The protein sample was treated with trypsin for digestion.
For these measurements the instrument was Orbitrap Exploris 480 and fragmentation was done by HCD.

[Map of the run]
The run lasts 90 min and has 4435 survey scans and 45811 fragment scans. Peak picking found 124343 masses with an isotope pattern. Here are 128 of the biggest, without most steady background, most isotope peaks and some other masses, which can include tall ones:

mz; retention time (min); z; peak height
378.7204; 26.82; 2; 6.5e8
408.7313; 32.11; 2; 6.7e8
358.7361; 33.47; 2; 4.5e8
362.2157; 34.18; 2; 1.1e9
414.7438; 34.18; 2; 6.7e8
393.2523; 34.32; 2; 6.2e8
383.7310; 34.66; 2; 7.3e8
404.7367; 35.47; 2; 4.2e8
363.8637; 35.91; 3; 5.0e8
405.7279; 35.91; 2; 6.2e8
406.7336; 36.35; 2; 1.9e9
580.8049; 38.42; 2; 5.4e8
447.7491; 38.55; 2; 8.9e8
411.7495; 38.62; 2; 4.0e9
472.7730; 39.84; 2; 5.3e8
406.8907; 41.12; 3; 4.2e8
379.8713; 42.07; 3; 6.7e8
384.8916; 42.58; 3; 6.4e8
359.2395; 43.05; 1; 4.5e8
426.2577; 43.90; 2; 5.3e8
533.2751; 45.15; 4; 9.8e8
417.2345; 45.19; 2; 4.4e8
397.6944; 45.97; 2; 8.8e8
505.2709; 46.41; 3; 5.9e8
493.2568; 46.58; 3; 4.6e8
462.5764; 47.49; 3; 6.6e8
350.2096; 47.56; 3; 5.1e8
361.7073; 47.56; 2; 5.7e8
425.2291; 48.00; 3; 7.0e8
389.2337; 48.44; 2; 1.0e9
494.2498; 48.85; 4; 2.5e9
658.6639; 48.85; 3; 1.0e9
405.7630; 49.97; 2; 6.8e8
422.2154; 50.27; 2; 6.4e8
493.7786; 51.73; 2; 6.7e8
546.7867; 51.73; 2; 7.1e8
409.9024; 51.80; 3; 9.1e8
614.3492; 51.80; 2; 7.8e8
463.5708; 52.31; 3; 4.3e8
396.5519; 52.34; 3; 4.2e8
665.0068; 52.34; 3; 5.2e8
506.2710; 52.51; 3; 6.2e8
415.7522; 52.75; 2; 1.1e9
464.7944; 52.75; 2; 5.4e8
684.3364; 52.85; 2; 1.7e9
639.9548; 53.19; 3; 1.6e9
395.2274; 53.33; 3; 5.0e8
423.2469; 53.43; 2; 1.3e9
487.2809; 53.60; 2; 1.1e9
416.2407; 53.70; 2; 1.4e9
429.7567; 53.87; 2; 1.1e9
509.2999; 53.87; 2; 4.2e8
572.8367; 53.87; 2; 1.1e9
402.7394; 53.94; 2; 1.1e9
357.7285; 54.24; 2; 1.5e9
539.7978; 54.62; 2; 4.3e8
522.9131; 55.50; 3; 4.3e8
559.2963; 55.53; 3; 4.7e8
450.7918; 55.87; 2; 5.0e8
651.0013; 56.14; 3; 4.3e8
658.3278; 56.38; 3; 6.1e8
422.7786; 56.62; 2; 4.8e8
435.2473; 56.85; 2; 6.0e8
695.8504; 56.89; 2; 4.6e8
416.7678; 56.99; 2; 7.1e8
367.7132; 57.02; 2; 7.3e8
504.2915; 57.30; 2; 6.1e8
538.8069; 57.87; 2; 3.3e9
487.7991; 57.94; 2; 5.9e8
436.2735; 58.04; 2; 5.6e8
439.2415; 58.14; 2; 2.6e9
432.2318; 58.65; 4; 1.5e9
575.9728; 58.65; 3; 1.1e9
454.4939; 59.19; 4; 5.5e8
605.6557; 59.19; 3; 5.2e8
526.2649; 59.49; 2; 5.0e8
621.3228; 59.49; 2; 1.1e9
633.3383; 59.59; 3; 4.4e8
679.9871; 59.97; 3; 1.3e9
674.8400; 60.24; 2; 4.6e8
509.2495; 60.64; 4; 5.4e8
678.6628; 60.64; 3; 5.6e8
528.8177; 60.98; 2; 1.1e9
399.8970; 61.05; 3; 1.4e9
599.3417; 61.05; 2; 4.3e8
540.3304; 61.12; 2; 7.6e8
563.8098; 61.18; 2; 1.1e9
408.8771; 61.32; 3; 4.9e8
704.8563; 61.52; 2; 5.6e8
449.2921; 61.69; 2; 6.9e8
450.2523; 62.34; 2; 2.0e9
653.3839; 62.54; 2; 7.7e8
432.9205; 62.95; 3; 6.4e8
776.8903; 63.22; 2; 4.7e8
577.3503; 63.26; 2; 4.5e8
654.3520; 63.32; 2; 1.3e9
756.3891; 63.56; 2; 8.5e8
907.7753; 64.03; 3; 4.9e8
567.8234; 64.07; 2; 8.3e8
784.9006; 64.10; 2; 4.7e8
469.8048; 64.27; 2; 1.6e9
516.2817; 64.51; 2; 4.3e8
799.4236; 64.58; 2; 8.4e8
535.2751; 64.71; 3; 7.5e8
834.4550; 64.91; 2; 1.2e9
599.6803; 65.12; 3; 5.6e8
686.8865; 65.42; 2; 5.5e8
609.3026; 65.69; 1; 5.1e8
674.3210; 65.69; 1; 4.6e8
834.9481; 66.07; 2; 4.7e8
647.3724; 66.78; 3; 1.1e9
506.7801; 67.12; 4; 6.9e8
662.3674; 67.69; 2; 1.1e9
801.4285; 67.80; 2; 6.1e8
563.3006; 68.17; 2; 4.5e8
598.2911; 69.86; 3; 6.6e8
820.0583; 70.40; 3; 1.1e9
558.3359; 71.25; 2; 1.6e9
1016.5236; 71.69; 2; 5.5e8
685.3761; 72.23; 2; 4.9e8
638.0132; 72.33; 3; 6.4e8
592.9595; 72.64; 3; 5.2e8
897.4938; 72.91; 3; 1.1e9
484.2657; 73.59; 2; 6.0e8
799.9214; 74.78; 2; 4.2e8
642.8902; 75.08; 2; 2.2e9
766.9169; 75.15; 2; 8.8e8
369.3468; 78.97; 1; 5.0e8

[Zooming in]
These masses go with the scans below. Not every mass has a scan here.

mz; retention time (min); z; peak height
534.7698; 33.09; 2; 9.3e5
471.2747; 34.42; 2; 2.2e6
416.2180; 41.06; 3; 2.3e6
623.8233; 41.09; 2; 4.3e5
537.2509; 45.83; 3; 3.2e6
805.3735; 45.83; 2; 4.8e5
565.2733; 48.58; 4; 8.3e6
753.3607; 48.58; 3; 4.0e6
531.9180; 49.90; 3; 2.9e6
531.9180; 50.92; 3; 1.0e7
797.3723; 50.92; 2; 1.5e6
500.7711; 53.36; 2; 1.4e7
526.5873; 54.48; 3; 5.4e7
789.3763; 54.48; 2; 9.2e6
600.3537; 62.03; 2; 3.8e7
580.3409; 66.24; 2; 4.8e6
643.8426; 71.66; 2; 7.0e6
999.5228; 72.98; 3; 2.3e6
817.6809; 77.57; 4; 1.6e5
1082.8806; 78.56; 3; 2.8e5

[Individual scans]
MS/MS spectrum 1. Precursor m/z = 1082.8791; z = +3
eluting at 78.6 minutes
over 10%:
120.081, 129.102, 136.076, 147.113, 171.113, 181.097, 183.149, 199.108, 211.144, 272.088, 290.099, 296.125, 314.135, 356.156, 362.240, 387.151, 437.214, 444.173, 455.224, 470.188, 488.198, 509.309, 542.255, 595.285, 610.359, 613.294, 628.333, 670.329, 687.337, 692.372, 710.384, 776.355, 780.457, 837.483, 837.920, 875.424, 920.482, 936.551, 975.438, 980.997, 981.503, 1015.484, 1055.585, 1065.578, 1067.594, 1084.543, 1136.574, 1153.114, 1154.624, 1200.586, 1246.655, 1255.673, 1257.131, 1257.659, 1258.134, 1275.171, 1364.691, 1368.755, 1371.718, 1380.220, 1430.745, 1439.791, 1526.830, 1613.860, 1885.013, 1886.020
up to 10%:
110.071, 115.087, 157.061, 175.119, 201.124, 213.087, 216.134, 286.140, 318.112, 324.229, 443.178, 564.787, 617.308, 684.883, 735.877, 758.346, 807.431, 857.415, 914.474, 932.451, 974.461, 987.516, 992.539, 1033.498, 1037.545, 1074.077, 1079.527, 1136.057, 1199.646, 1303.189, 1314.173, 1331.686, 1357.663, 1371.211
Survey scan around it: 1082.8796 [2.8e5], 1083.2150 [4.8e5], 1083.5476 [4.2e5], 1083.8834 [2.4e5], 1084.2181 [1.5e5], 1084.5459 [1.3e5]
Likeliest peptide: SSDPTPGGGSVSAYVGTLSSALTSMVGGLTFSKK
Conf.: confident
Ion assignments:
147.11 → y1
362.24 → y3
509.31 → y4
610.36 → y5
780.46 → y7
837.48 → y8
936.55 → y9
1067.59 → y10
1154.62 → y11
1255.67 → y12
1368.76 → y13
684.88 → y13++
1439.79 → y14
1526.83 → y15
1613.86 → y16
807.43 → y16++
1885.01 → y19
992.54 → y20++
1074.08 → y21++
1153.11 → y23++
1303.19 → y27++
1331.69 → y28++
1380.22 → y29++
1430.75 → y30++
290.10 → b3
387.15 → b4
488.20 → b5
129.10 → y1-H2O
1371.21 → y29-H2O++
1371.72 → y29-NH3++
157.06 → b2-H2O
272.09 → b3-H2O
470.19 → b5-H2O
171.11 → int GL
181.10 → int PT-H2O
199.11 → int PT
201.12 → int LS
213.09 → int DP
216.13 → int SK
296.13 → int DPT-H2O
314.14 → int DPT
356.16 → int PGGGS
455.22 → int PGGGSV
120.08 → F immonium
136.08 → Y immonium
1886.02 → y19 isotope

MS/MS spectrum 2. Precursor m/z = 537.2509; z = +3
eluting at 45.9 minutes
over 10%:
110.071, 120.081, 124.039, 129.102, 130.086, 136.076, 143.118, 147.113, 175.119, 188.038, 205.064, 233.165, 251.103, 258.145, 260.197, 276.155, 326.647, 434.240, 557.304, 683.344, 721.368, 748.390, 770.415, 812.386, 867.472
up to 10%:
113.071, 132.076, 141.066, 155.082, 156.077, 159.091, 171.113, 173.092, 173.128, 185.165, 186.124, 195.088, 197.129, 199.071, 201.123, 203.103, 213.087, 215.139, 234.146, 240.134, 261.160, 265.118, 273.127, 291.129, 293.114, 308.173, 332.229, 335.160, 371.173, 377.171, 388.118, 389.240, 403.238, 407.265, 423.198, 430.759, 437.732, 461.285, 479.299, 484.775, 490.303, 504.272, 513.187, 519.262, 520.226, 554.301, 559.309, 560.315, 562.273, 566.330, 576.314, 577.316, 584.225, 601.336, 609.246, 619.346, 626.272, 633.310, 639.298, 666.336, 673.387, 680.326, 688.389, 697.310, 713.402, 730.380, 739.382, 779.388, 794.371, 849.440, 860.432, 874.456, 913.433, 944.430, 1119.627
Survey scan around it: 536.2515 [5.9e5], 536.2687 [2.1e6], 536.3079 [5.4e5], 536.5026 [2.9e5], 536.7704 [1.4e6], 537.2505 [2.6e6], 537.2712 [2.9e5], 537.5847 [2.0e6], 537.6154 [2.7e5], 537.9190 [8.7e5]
Likeliest peptide: IGHM(ox)GNATEEM(ox)FIK
Conf.: confident
Ion assignments:
147.11 → y1
260.20 → y2
407.27 → y3
554.30 → y4
683.34 → y5
812.39 → y6
913.43 → y7
171.11 → b2
308.17 → b3
626.27 → b6
697.31 → b7
129.10 → y1-H2O
130.09 → y1-NH3
490.30 → y4-CH4SO
619.35 → y5-CH4SO
748.39 → y6-CH4SO
794.37 → y6-H2O
849.44 → y7-CH4SO
562.27 → b6-CH4SO
609.25 → b6-NH3
633.31 → b7-CH4SO
143.12 → a2
110.07 → H immonium
120.08 → F immonium

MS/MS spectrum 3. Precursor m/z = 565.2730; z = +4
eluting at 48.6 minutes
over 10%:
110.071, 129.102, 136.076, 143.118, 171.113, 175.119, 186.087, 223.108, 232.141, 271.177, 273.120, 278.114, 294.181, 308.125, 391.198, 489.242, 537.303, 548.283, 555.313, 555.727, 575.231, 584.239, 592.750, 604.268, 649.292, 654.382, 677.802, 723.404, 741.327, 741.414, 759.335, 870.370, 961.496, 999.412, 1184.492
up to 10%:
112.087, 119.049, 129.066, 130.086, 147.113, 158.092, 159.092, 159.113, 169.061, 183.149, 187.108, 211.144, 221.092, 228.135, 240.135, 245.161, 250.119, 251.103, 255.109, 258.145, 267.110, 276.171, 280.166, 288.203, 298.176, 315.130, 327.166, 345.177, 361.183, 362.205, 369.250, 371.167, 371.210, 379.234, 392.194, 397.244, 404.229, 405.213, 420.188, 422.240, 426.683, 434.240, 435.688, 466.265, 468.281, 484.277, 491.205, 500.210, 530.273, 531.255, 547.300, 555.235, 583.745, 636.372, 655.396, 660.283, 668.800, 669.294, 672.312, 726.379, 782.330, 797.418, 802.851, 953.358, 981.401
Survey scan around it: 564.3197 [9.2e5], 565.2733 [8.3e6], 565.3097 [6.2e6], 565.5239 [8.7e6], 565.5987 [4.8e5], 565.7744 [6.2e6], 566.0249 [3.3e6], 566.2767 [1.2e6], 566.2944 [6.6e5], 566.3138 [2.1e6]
Likeliest peptide: KEPLSVSYGIGQEEHDQEGR
Conf.: confident
Ion assignments:
175.12 → y1
232.14 → y2
361.18 → y3
489.24 → y4
604.27 → y5
741.33 → y6
371.17 → y6++
870.37 → y7
435.69 → y7++
999.41 → y8
500.21 → y8++
1184.49 → y10
592.75 → y10++
649.29 → y11++
677.80 → y12++
759.34 → y13++
802.85 → y14++
258.15 → b2
468.28 → b4
555.31 → b5
654.38 → b6
741.41 → b7
371.21 → b7++
961.50 → b9
158.09 → y1-NH3
426.68 → y7-H2O++
981.40 → y8-H2O
491.21 → y8-H2O++
555.24 → y9-H2O++
555.73 → y9-NH3++
583.75 → y10-H2O++
584.24 → y10-NH3++
668.80 → y12-H2O++
669.29 → y12-NH3++
240.14 → b2-H2O
537.30 → b5-H2O
636.37 → b6-H2O
723.40 → b7-H2O
362.21 → b7-H2O++
143.12 → int GI-CO
159.11 → int SV-CO
171.11 → int GI
183.15 → int PL-CO
186.09 → int GQ
187.11 → int SV
211.14 → int PL
221.09 → int YG
223.11 → int SY-CO
228.14 → int GIG
251.10 → int SY
267.11 → int EH
280.17 → int PLS-H2O
298.18 → int PLS
308.13 → int SYG
315.13 → int GQE
391.20 → int YGIG
397.24 → int PLSV
484.28 → int PLSVS
110.07 → H immonium
112.09 → R-NH3 immonium
136.08 → Y immonium

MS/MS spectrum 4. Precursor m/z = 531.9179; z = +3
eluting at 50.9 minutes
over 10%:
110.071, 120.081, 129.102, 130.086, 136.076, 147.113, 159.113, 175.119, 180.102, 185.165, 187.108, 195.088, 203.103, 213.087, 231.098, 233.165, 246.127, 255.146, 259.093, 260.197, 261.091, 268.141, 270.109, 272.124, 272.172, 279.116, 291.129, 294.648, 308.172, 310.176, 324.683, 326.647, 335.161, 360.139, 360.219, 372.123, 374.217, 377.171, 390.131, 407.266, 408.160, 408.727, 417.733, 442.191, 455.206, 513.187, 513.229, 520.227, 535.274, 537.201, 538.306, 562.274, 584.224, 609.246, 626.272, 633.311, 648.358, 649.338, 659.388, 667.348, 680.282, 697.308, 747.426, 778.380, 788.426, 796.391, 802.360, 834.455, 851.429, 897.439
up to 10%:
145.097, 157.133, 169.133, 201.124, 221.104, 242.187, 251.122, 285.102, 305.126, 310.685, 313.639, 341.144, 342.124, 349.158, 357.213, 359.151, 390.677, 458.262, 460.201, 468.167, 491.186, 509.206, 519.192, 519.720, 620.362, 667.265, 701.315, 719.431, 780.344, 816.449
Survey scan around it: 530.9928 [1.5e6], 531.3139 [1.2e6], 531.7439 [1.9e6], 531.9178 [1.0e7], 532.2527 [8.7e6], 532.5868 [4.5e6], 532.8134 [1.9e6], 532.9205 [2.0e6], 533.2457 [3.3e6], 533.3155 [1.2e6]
Against scan 2, this peptide measures about 16.00 Da lighter. The peaks in common include that scan's b3, b6, b7, y1, y2 and y3. Moved by the same mass: that scan's y4 to 538.31, y5 to 667.35, y6 to 796.39, y7 to 897.44.
Likeliest peptide: IGHM(ox)GNATEEMFIK
Conf.: confident
Ion assignments:
147.11 → y1
260.20 → y2
407.27 → y3
538.31 → y4
667.35 → y5
796.39 → y6
897.44 → y7
308.17 → b3
455.21 → b4
626.27 → b6
313.64 → b6++
697.31 → b7
349.16 → b7++
129.10 → y1-H2O
130.09 → y1-NH3
242.19 → y2-H2O
649.34 → y5-H2O
778.38 → y6-H2O
562.27 → b6-CH4SO
609.25 → b6-NH3
305.13 → b6-NH3++
633.31 → b7-CH4SO
680.28 → b7-NH3
780.34 → b8-H2O
390.68 → b8-H2O++
519.72 → b10-H2O++
342.12 → int GHM(ox)
360.14 → int TEE
372.12 → int EEM-H2O
390.13 → int EEM
408.16 → int EMF
537.20 → int EEMF
110.07 → H immonium
120.08 → F immonium

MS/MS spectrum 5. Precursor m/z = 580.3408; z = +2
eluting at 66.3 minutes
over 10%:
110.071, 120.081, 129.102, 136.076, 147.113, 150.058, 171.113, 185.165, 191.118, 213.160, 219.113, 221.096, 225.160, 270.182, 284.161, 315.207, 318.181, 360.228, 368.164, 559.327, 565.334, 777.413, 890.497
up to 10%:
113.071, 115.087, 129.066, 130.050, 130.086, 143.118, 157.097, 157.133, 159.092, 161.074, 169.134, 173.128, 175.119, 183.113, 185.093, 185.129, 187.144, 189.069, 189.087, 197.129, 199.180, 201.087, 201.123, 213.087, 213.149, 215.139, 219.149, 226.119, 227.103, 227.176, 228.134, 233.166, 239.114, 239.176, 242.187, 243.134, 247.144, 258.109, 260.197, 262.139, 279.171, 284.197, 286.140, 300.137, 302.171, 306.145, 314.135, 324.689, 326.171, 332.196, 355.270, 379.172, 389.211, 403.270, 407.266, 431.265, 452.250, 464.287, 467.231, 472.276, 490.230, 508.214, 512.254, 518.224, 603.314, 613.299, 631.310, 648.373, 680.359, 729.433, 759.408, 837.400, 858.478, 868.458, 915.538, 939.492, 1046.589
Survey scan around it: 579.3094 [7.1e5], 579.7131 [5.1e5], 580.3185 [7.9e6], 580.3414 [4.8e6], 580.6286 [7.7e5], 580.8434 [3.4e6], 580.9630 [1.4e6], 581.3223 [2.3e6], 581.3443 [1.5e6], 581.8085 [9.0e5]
Likeliest peptide: IGVIPDTGFLK
Conf.: confident
Ion assignments:
147.11 → y1
260.20 → y2
407.27 → y3
464.29 → y4
565.33 → y5
680.36 → y6
777.41 → y7
389.21 → y7++
890.50 → y8
1046.59 → y10
171.11 → b2
270.18 → b3
129.10 → y1-H2O
130.09 → y1-NH3
759.41 → y7-H2O
143.12 → a2
242.19 → a3
306.15 → int TGF
314.14 → int PDT
318.18 → int GFL
326.17 → int IPD
518.22 → int PDTGF
631.31 → int PDTGFL
120.08 → F immonium

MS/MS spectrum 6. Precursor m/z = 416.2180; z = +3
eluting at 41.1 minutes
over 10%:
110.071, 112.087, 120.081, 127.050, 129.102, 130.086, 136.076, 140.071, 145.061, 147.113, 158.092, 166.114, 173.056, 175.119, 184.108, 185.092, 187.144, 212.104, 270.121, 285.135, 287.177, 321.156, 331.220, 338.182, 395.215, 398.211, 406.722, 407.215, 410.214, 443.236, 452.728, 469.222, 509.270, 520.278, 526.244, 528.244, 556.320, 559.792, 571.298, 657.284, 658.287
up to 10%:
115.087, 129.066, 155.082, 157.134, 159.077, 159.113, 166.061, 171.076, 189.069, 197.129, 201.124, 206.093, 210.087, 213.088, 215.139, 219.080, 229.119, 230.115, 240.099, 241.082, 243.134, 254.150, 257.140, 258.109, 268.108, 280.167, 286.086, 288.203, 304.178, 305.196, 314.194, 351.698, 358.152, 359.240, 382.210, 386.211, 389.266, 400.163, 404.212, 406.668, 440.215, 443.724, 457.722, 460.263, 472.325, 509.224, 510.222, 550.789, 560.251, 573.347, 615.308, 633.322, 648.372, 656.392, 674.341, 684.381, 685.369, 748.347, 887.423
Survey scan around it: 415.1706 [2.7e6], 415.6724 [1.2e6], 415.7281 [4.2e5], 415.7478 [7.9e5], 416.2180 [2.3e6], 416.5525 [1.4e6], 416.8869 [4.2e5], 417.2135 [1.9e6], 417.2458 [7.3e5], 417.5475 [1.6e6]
Likeliest peptide: QTIDSEIERR
Conf.: confident
Ion assignments:
175.12 → y1
331.22 → y2
166.11 → y2++
460.26 → y3
573.35 → y4
287.18 → y4++
351.70 → y5++
395.22 → y6++
452.73 → y7++
509.27 → y8++
559.79 → y9++
230.12 → b2
158.09 → y1-NH3
314.19 → y2-NH3
443.24 → y3-NH3
556.32 → y4-NH3
684.38 → y5-H2O
685.37 → y5-NH3
386.21 → y6-H2O++
887.42 → y7-NH3
443.72 → y7-H2O++
550.79 → y9-H2O++
212.10 → b2-H2O
213.09 → b2-NH3
440.22 → b4-H2O
410.21 → prec-H2O+++
187.14 → int TI-CO
197.13 → int TI-H2O
201.12 → int ID-CO
215.14 → int TI
229.12 → int ID
243.13 → int EI
112.09 → R-NH3 immonium

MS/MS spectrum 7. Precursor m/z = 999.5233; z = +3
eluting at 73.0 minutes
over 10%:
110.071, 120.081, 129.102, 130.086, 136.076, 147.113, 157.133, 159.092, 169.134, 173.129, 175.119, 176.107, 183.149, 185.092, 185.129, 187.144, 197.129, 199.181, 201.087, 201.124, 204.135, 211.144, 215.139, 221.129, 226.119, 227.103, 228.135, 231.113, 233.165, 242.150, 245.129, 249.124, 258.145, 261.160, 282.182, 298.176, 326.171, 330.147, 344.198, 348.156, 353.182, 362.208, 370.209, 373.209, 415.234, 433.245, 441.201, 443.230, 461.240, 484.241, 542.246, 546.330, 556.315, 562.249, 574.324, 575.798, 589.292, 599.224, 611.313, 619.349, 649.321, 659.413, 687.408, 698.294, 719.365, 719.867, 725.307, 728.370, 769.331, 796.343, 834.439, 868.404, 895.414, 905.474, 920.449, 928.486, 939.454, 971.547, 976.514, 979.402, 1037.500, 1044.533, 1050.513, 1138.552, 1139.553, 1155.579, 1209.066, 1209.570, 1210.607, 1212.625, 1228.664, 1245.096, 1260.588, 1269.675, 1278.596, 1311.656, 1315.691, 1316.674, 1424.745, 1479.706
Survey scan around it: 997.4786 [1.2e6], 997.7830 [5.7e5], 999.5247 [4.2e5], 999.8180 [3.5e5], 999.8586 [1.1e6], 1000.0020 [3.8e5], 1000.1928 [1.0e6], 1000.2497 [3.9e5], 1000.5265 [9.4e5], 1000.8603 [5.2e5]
Likeliest peptide: IPSYILPIDTDGTSVLTAYAAGKFEPEK
Conf.: confident
Ion assignments:
147.11 → y1
373.21 → y3
649.32 → y5
834.44 → y7
905.47 → y8
976.51 → y9
1210.61 → y11
1311.66 → y12
1424.75 → y13
1050.51 → y20++
1155.58 → y22++
211.14 → b2
298.18 → b3
461.24 → b4
574.32 → b5
687.41 → b6
129.10 → y1-H2O
130.09 → y1-NH3
258.15 → y2-H2O
484.24 → y4-H2O
443.23 → b4-H2O
556.32 → b5-H2O
183.15 → a2
433.25 → a4
546.33 → a5
659.41 → a6
326.17 → int PID
330.15 → int PSY-H2O
348.16 → int PSY
542.25 → int PIDTD
120.08 → F immonium
136.08 → Y immonium

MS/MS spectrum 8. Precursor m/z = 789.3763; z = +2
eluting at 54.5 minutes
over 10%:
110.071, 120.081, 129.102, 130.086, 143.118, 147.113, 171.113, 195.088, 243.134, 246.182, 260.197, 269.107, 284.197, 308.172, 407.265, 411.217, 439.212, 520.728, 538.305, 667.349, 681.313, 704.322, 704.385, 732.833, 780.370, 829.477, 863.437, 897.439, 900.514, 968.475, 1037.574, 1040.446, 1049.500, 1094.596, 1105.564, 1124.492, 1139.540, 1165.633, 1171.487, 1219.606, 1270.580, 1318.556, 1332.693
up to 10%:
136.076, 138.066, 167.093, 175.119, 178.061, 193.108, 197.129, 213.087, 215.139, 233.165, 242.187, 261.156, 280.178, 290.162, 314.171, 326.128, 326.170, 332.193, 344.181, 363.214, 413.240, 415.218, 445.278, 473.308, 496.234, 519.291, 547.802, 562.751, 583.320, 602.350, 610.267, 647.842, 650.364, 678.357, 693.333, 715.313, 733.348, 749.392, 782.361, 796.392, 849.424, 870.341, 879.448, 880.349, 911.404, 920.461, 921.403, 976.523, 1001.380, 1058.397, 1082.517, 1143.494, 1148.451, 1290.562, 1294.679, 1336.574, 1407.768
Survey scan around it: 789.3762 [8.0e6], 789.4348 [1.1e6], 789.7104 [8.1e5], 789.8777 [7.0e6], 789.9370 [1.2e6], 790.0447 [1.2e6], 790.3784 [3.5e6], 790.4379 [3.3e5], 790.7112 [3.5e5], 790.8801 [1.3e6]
Relative to scan 4, the neutral mass is about 15.99 Da lighter. The peaks in common include scan 4's b3, y1, y2, y3, y4, y5, y6 and y7. Moved by the same mass: scan 4's b4 to 439.21, b7 to 681.31.
Likeliest peptide: IGHMGNATEEMFIK
Conf.: confident
Ion assignments:
147.11 → y1
260.20 → y2
407.27 → y3
538.31 → y4
667.35 → y5
796.39 → y6
897.44 → y7
968.48 → y8
1082.52 → y9
1139.54 → y10
1270.58 → y11
704.32 → y12++
732.83 → y13++
171.11 → b2
308.17 → b3
439.21 → b4
496.23 → b5
681.31 → b7
782.36 → b8
911.40 → b9
1040.45 → b10
520.73 → b10++
1171.49 → b11
1318.56 → b12
129.10 → y1-H2O
130.09 → y1-NH3
242.19 → y2-H2O
290.16 → b3-H2O
143.12 → a2
280.18 → a3
411.22 → a4
1143.49 → a11
1290.56 → a12
780.37 → prec-H2O++
167.09 → int GH-CO
195.09 → int GH
269.11 → int HM
326.13 → int GHM
110.07 → H immonium
120.08 → F immonium
Further peaks fit a co-eluting peptide: AVLEAGHANIENIVK/2 at m/z 789.44, with y2 246.18, b3 284.20, b4 413.24, y4 473.31, y5 602.35, b7 678.36, b8 749.39, y7 829.48, b9 863.44, y8 900.51, b10 976.52, y9 1037.57, y10 1094.60, b11 1105.56, y11 1165.63, b12 1219.61, y12 1294.68, b13 1332.69, y13 1407.77

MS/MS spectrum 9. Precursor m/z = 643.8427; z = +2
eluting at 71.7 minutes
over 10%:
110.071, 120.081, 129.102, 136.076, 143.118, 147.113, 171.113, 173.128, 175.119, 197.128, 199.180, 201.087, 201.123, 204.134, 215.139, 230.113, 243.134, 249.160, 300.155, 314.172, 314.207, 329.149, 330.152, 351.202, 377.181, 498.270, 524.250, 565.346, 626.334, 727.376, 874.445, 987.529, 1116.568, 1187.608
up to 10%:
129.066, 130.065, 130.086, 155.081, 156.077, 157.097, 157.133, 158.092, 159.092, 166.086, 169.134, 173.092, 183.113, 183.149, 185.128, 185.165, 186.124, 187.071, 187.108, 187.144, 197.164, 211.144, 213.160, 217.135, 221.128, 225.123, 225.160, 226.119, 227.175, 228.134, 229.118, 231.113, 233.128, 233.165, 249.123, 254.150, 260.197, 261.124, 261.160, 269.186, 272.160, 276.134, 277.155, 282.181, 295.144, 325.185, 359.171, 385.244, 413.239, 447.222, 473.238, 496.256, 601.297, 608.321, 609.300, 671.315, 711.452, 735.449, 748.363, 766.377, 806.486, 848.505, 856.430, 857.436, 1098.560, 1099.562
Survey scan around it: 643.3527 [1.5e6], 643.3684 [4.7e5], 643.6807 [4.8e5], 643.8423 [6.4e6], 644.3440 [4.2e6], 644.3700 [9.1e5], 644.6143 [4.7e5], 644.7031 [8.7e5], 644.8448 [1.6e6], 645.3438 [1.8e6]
Likeliest peptide: VAEIFTQFFGK
Conf.: confident
Ion assignments:
147.11 → y1
204.13 → y2
351.20 → y3
498.27 → y4
626.33 → y5
727.38 → y6
874.45 → y7
987.53 → y8
1116.57 → y9
1187.61 → y10
171.11 → b2
300.16 → b3
413.24 → b4
129.10 → y1-H2O
130.09 → y1-NH3
186.12 → y2-H2O
187.11 → y2-NH3
609.30 → y5-NH3
856.43 → y7-H2O
1098.56 → y9-H2O
143.12 → a2
272.16 → a3
385.24 → a4
173.09 → int AE-CO
201.09 → int AE
215.14 → int EI-CO
221.13 → int FT-CO
225.12 → int EI-H2O
230.11 → int TQ
231.11 → int FT-H2O
233.17 → int IF-CO
243.13 → int EI
249.12 → int FT
261.16 → int IF
276.13 → int QF
295.14 → int FF
314.17 → int AEI
359.17 → int FTQ-H2O
377.18 → int FTQ
524.25 → int FTQF
120.08 → F immonium
1099.56 → y9-H2O isotope

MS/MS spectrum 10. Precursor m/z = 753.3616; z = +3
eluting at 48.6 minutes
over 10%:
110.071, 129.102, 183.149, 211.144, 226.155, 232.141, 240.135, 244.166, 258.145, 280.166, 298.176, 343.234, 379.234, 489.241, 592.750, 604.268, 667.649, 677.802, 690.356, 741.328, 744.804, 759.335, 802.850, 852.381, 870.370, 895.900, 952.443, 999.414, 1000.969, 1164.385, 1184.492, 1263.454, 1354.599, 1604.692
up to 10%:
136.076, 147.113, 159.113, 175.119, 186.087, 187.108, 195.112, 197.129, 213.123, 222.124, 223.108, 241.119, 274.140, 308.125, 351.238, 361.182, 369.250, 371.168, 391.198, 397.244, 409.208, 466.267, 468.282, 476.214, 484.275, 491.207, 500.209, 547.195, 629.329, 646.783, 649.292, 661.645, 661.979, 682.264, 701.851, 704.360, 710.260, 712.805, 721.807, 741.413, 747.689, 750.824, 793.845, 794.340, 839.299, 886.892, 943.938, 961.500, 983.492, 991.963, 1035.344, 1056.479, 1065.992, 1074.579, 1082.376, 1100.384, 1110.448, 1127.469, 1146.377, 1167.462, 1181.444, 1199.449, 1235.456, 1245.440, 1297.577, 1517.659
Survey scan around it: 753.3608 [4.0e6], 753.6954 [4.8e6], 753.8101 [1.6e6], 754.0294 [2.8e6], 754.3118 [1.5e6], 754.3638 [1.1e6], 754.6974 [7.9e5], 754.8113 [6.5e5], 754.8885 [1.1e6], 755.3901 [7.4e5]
The same neutral mass as scan 3, at another charge and at about the same time. Recurring here: that scan's y8, y8++, y10, y10++, y11++, y12++, y13++ and y14++.
Likeliest peptide: KEPLSVSYGIGQEEHDQEGR
Conf.: confident
Ion assignments:
175.12 → y1
232.14 → y2
361.18 → y3
489.24 → y4
604.27 → y5
741.33 → y6
371.17 → y6++
870.37 → y7
999.41 → y8
500.21 → y8++
1127.47 → y9
1184.49 → y10
592.75 → y10++
1297.58 → y11
649.29 → y11++
1354.60 → y12
677.80 → y12++
1517.66 → y13
759.34 → y13++
1604.69 → y14
802.85 → y14++
852.38 → y15++
895.90 → y16++
952.44 → y17++
1000.97 → y18++
667.65 → y18+++
258.15 → b2
468.28 → b4
741.41 → b7
961.50 → b9
1074.58 → b10
491.21 → y8-H2O++
1110.45 → y9-NH3
1167.46 → y10-NH3
750.82 → y13-NH3++
793.85 → y14-H2O++
794.34 → y14-NH3++
886.89 → y16-H2O++
943.94 → y17-NH3++
991.96 → y18-H2O++
1056.48 → y19-H2O++
240.14 → b2-H2O
241.12 → b2-NH3
747.69 → prec-NH3+++
159.11 → int SV-CO
183.15 → int PL-CO
186.09 → int GQ
187.11 → int SV
211.14 → int PL
274.14 → int SVS
280.17 → int PLS-H2O
298.18 → int PLS
308.13 → int SYG
391.20 → int YGIG
397.24 → int PLSV
484.28 → int PLSVS
110.07 → H immonium
136.08 → Y immonium

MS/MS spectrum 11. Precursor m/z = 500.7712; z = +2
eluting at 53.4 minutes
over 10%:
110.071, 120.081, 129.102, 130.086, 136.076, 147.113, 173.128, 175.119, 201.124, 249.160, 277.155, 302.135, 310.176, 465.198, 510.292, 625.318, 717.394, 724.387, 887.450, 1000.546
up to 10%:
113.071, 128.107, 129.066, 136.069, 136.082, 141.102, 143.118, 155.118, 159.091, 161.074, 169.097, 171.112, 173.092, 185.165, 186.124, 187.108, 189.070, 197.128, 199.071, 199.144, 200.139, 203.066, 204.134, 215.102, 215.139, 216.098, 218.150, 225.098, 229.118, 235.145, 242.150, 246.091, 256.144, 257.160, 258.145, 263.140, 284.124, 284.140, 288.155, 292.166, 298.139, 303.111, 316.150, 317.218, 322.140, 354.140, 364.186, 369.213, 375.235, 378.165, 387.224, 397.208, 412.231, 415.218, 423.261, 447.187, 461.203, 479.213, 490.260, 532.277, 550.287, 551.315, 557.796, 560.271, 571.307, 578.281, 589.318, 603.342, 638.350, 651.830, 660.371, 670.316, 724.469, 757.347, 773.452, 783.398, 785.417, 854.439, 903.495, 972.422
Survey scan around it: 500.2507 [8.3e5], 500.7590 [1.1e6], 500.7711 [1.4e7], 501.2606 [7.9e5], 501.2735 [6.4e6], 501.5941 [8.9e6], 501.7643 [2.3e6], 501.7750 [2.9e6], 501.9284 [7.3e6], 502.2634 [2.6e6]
Likeliest peptide: IYVDSIYK
Conf.: confident
Ion assignments:
147.11 → y1
310.18 → y2
423.26 → y3
510.29 → y4
625.32 → y5
724.39 → y6
887.45 → y7
277.16 → b2
578.28 → b5
129.10 → y1-H2O
130.09 → y1-NH3
292.17 → y2-H2O
560.27 → b5-H2O
249.16 → a2
550.29 → a5
187.11 → int VD-CO
203.07 → int DS
215.10 → int VD
235.15 → int YV-CO
263.14 → int YV
284.12 → int VDS-H2O
298.14 → int DSI-H2O
302.14 → int VDS
316.15 → int DSI
364.19 → int SIY
378.17 → int YVD
415.22 → int VDSI
465.20 → int YVDS
479.21 → int DSIY
136.08 → Y immonium
Further peaks fit a co-eluting peptide: TVGMNPWKEEIAK/3 at m/z 501.59, with b2 201.12, y2 218.15, b3 258.15, y5 589.32, y7 903.50, y8 1000.55

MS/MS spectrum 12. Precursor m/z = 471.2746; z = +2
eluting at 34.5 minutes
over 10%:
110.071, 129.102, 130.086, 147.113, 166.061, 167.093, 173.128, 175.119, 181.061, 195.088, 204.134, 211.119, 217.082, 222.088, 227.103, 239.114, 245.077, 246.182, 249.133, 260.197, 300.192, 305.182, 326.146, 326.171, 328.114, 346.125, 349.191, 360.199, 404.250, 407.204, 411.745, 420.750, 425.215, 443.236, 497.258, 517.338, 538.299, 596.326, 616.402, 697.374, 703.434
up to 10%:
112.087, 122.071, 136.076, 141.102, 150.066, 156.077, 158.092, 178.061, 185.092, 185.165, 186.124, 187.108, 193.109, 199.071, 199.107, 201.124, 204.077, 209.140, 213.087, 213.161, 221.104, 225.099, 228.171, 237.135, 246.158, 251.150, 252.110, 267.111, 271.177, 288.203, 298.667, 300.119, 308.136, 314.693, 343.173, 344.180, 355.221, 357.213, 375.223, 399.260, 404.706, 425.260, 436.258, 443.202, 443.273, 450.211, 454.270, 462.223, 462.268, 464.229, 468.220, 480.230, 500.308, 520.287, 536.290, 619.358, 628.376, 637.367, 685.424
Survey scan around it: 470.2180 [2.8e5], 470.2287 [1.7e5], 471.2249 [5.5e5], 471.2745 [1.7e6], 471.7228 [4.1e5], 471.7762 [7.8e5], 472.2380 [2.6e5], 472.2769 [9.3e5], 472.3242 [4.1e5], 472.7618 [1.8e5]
Likeliest peptide: THSVIVTGK
Conf.: confident
Ion assignments:
147.11 → y1
204.13 → y2
305.18 → y3
404.25 → y4
517.34 → y5
616.40 → y6
703.43 → y7
420.75 → y8++
239.11 → b2
326.15 → b3
425.22 → b4
538.30 → b5
637.37 → b6
129.10 → y1-H2O
130.09 → y1-NH3
186.12 → y2-H2O
187.11 → y2-NH3
500.31 → y5-NH3
300.19 → y6-NH3++
685.42 → y7-H2O
411.75 → y8-H2O++
221.10 → b2-H2O
308.14 → b3-H2O
407.20 → b4-H2O
520.29 → b5-H2O
619.36 → b6-H2O
211.12 → a2
462.27 → prec-H2O++
399.26 → int SVIV
110.07 → H immonium

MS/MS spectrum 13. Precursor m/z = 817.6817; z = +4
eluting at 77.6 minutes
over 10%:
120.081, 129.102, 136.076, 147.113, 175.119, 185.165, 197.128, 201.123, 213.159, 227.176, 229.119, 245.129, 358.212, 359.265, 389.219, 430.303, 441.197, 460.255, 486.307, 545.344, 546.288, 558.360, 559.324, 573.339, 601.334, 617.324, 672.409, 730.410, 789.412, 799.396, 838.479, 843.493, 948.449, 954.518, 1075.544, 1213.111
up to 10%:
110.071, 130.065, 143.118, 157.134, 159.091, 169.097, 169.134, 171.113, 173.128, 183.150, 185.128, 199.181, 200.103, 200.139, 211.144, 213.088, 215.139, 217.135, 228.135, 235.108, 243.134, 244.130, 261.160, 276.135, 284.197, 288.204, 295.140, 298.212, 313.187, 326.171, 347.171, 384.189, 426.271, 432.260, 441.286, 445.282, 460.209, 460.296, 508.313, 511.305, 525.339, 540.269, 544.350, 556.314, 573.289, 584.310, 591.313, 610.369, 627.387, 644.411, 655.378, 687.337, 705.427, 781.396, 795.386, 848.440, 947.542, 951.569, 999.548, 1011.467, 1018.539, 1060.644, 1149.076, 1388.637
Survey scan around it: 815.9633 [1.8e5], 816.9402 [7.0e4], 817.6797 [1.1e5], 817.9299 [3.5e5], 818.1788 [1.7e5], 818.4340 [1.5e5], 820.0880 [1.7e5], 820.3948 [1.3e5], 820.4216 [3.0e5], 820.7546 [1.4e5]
Likeliest peptide: LIFHVLDIAGSEERDPLEDFQIIAEELR
Conf.: confident
Ion assignments:
175.12 → y1
288.20 → y2
546.29 → y4
617.32 → y5
730.41 → y6
843.49 → y7
789.41 → y27++++
227.18 → b2
511.31 → b4
610.37 → b5
838.48 → b7
951.57 → b8
848.44 → b15++
1075.54 → b19++
1149.08 → b20++
1213.11 → b21++
954.52 → y8-NH3
199.18 → a2
298.21 → int IIA
326.17 → int DPL
389.22 → int FQI
426.27 → int QIIA
110.07 → H immonium
120.08 → F immonium

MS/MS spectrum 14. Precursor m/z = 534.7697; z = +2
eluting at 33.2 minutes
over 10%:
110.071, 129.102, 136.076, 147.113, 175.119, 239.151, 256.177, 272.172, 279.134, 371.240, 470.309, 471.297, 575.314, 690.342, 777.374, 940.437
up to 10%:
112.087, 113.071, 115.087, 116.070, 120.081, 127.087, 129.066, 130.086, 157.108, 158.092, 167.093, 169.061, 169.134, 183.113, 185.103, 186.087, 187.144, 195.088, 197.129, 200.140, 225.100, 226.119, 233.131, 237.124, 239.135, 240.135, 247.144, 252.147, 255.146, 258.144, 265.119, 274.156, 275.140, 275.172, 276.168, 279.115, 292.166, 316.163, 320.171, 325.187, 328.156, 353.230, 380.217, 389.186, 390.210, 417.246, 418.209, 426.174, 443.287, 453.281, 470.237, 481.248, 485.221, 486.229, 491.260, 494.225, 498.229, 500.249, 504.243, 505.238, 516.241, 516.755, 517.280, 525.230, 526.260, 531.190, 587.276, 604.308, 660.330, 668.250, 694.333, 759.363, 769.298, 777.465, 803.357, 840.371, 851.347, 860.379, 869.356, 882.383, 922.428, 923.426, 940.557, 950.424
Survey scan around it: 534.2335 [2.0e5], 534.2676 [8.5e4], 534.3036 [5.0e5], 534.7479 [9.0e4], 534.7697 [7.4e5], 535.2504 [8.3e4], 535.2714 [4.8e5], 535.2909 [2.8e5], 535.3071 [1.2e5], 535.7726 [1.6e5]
Likeliest peptide: KYSDGTIER
Conf.: confident
Ion assignments:
175.12 → y1
417.25 → y3
575.31 → y5
690.34 → y6
777.37 → y7
389.19 → y7++
940.44 → y8
292.17 → b2
494.23 → b4
157.11 → y1-H2O
158.09 → y1-NH3
759.36 → y7-H2O
922.43 → y8-H2O
274.16 → b2-H2O
275.14 → b2-NH3
526.26 → prec-NH3++
112.09 → R-NH3 immonium
136.08 → Y immonium

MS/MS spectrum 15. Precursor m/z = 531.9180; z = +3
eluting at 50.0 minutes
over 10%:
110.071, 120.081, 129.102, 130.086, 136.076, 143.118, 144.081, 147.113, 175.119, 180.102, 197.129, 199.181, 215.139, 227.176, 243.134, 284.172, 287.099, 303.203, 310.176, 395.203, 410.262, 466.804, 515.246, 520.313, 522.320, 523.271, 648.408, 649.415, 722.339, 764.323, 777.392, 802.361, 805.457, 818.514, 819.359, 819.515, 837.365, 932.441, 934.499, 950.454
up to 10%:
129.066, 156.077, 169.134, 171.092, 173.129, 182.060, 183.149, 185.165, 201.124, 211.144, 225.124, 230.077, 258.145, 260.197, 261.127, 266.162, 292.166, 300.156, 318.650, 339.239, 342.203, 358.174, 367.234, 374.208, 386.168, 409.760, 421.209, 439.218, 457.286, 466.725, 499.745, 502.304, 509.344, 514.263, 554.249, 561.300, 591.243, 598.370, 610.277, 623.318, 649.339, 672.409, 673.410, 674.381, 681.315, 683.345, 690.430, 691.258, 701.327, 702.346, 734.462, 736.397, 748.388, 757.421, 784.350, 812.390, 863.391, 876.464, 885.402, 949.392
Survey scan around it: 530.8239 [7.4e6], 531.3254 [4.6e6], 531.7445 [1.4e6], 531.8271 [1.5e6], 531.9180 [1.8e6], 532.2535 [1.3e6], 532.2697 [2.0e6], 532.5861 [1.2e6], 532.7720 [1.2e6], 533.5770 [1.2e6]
Relative to scan 2, this peptide measures about 16.00 Da lighter. Recurring here: scan 2's y1, y2, y5 and y6. Moved by the same mass: that scan's b6 to 610.28, b7 to 681.32.
Likeliest peptide: IGHMGNATEEM(ox)FIK
Conf.: probable
Ion assignments:
147.11 → y1
260.20 → y2
683.35 → y5
812.39 → y6
439.22 → b4
610.28 → b6
681.32 → b7
129.10 → y1-H2O
130.09 → y1-NH3
748.39 → y6-CH4SO
143.12 → a2
110.07 → H immonium
120.08 → F immonium

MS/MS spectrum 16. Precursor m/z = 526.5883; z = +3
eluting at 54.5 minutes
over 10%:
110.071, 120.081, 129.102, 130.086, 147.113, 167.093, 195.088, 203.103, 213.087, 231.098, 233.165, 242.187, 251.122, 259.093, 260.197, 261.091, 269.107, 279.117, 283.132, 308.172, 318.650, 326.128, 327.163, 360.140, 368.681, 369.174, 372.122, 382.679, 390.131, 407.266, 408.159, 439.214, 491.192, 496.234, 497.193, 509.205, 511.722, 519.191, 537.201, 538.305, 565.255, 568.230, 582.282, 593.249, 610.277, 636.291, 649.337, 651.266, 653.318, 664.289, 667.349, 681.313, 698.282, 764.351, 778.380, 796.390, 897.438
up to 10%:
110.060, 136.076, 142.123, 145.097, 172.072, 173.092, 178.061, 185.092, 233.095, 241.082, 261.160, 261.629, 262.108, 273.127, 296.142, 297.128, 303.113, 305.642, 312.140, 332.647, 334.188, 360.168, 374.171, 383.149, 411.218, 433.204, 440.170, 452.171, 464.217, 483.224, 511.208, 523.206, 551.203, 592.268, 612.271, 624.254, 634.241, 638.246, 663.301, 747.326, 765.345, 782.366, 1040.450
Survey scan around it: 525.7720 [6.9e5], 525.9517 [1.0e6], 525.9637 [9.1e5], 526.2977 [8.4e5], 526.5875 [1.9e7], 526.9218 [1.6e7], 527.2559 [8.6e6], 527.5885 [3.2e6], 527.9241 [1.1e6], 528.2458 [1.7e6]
Same neutral mass as scan 8, in a different charge state and at about the same time. The peaks in common include scan 8's b10, y1, y2, y3, y4, y5, y6 and y7.
Likeliest peptide: IGHMGNATEEMFIK
Conf.: confident
Ion assignments:
147.11 → y1
260.20 → y2
407.27 → y3
538.31 → y4
667.35 → y5
796.39 → y6
897.44 → y7
308.17 → b3
439.21 → b4
496.23 → b5
610.28 → b6
305.64 → b6++
681.31 → b7
782.37 → b8
1040.45 → b10
129.10 → y1-H2O
130.09 → y1-NH3
242.19 → y2-H2O
649.34 → y5-H2O
778.38 → y6-H2O
592.27 → b6-H2O
593.25 → b6-NH3
297.13 → b6-NH3++
663.30 → b7-H2O
664.29 → b7-NH3
332.65 → b7-NH3++
764.35 → b8-H2O
382.68 → b8-H2O++
511.72 → b10-H2O++
651.27 → b12-NH3++
411.22 → a4
582.28 → a6
653.32 → a7
145.10 → int AT-CO
167.09 → int GH-CO
172.07 → int GN
173.09 → int AT
195.09 → int GH
203.10 → int TE-CO
213.09 → int TE-H2O
231.10 → int TE
233.10 → int EM-CO
233.17 → int FI-CO
241.08 → int EE-H2O
251.12 → int MF-CO
259.09 → int EE
261.09 → int EM
261.16 → int FI
269.11 → int HM
279.12 → int MF
303.11 → int MGN
326.13 → int GHM
360.14 → int TEE
372.12 → int EEM-H2O
383.15 → int GHMG
390.13 → int EEM
408.16 → int EMF
440.17 → int HMGN
537.20 → int EEMF
110.07 → H immonium
120.08 → F immonium

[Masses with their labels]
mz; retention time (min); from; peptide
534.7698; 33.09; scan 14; KYSDGTIER
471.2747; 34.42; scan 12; THSVIVTGK
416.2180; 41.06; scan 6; QTIDSEIERR
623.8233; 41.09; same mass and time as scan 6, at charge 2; QTIDSEIERR
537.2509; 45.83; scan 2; IGHM(ox)GNATEEM(ox)FIK
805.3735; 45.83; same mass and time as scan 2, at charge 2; IGHM(ox)GNATEEM(ox)FIK
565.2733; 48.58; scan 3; KEPLSVSYGIGQEEHDQEGR
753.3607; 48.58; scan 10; KEPLSVSYGIGQEEHDQEGR
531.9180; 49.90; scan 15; IGHMGNATEEM(ox)FIK
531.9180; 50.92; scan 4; IGHM(ox)GNATEEMFIK
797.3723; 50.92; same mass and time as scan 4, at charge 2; IGHM(ox)GNATEEMFIK
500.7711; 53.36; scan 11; IYVDSIYK
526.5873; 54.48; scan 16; IGHMGNATEEMFIK
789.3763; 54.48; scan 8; IGHMGNATEEMFIK
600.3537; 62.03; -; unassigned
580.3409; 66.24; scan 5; IGVIPDTGFLK
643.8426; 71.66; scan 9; VAEIFTQFFGK
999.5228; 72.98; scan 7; IPSYILPIDTDGTSVLTAYAAGKFEPEK
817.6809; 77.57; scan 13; LIFHVLDIAGSEERDPLEDFQIIAEELR
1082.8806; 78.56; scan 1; SSDPTPGGGSVSAYVGTLSSALTSMVGGLTFSKK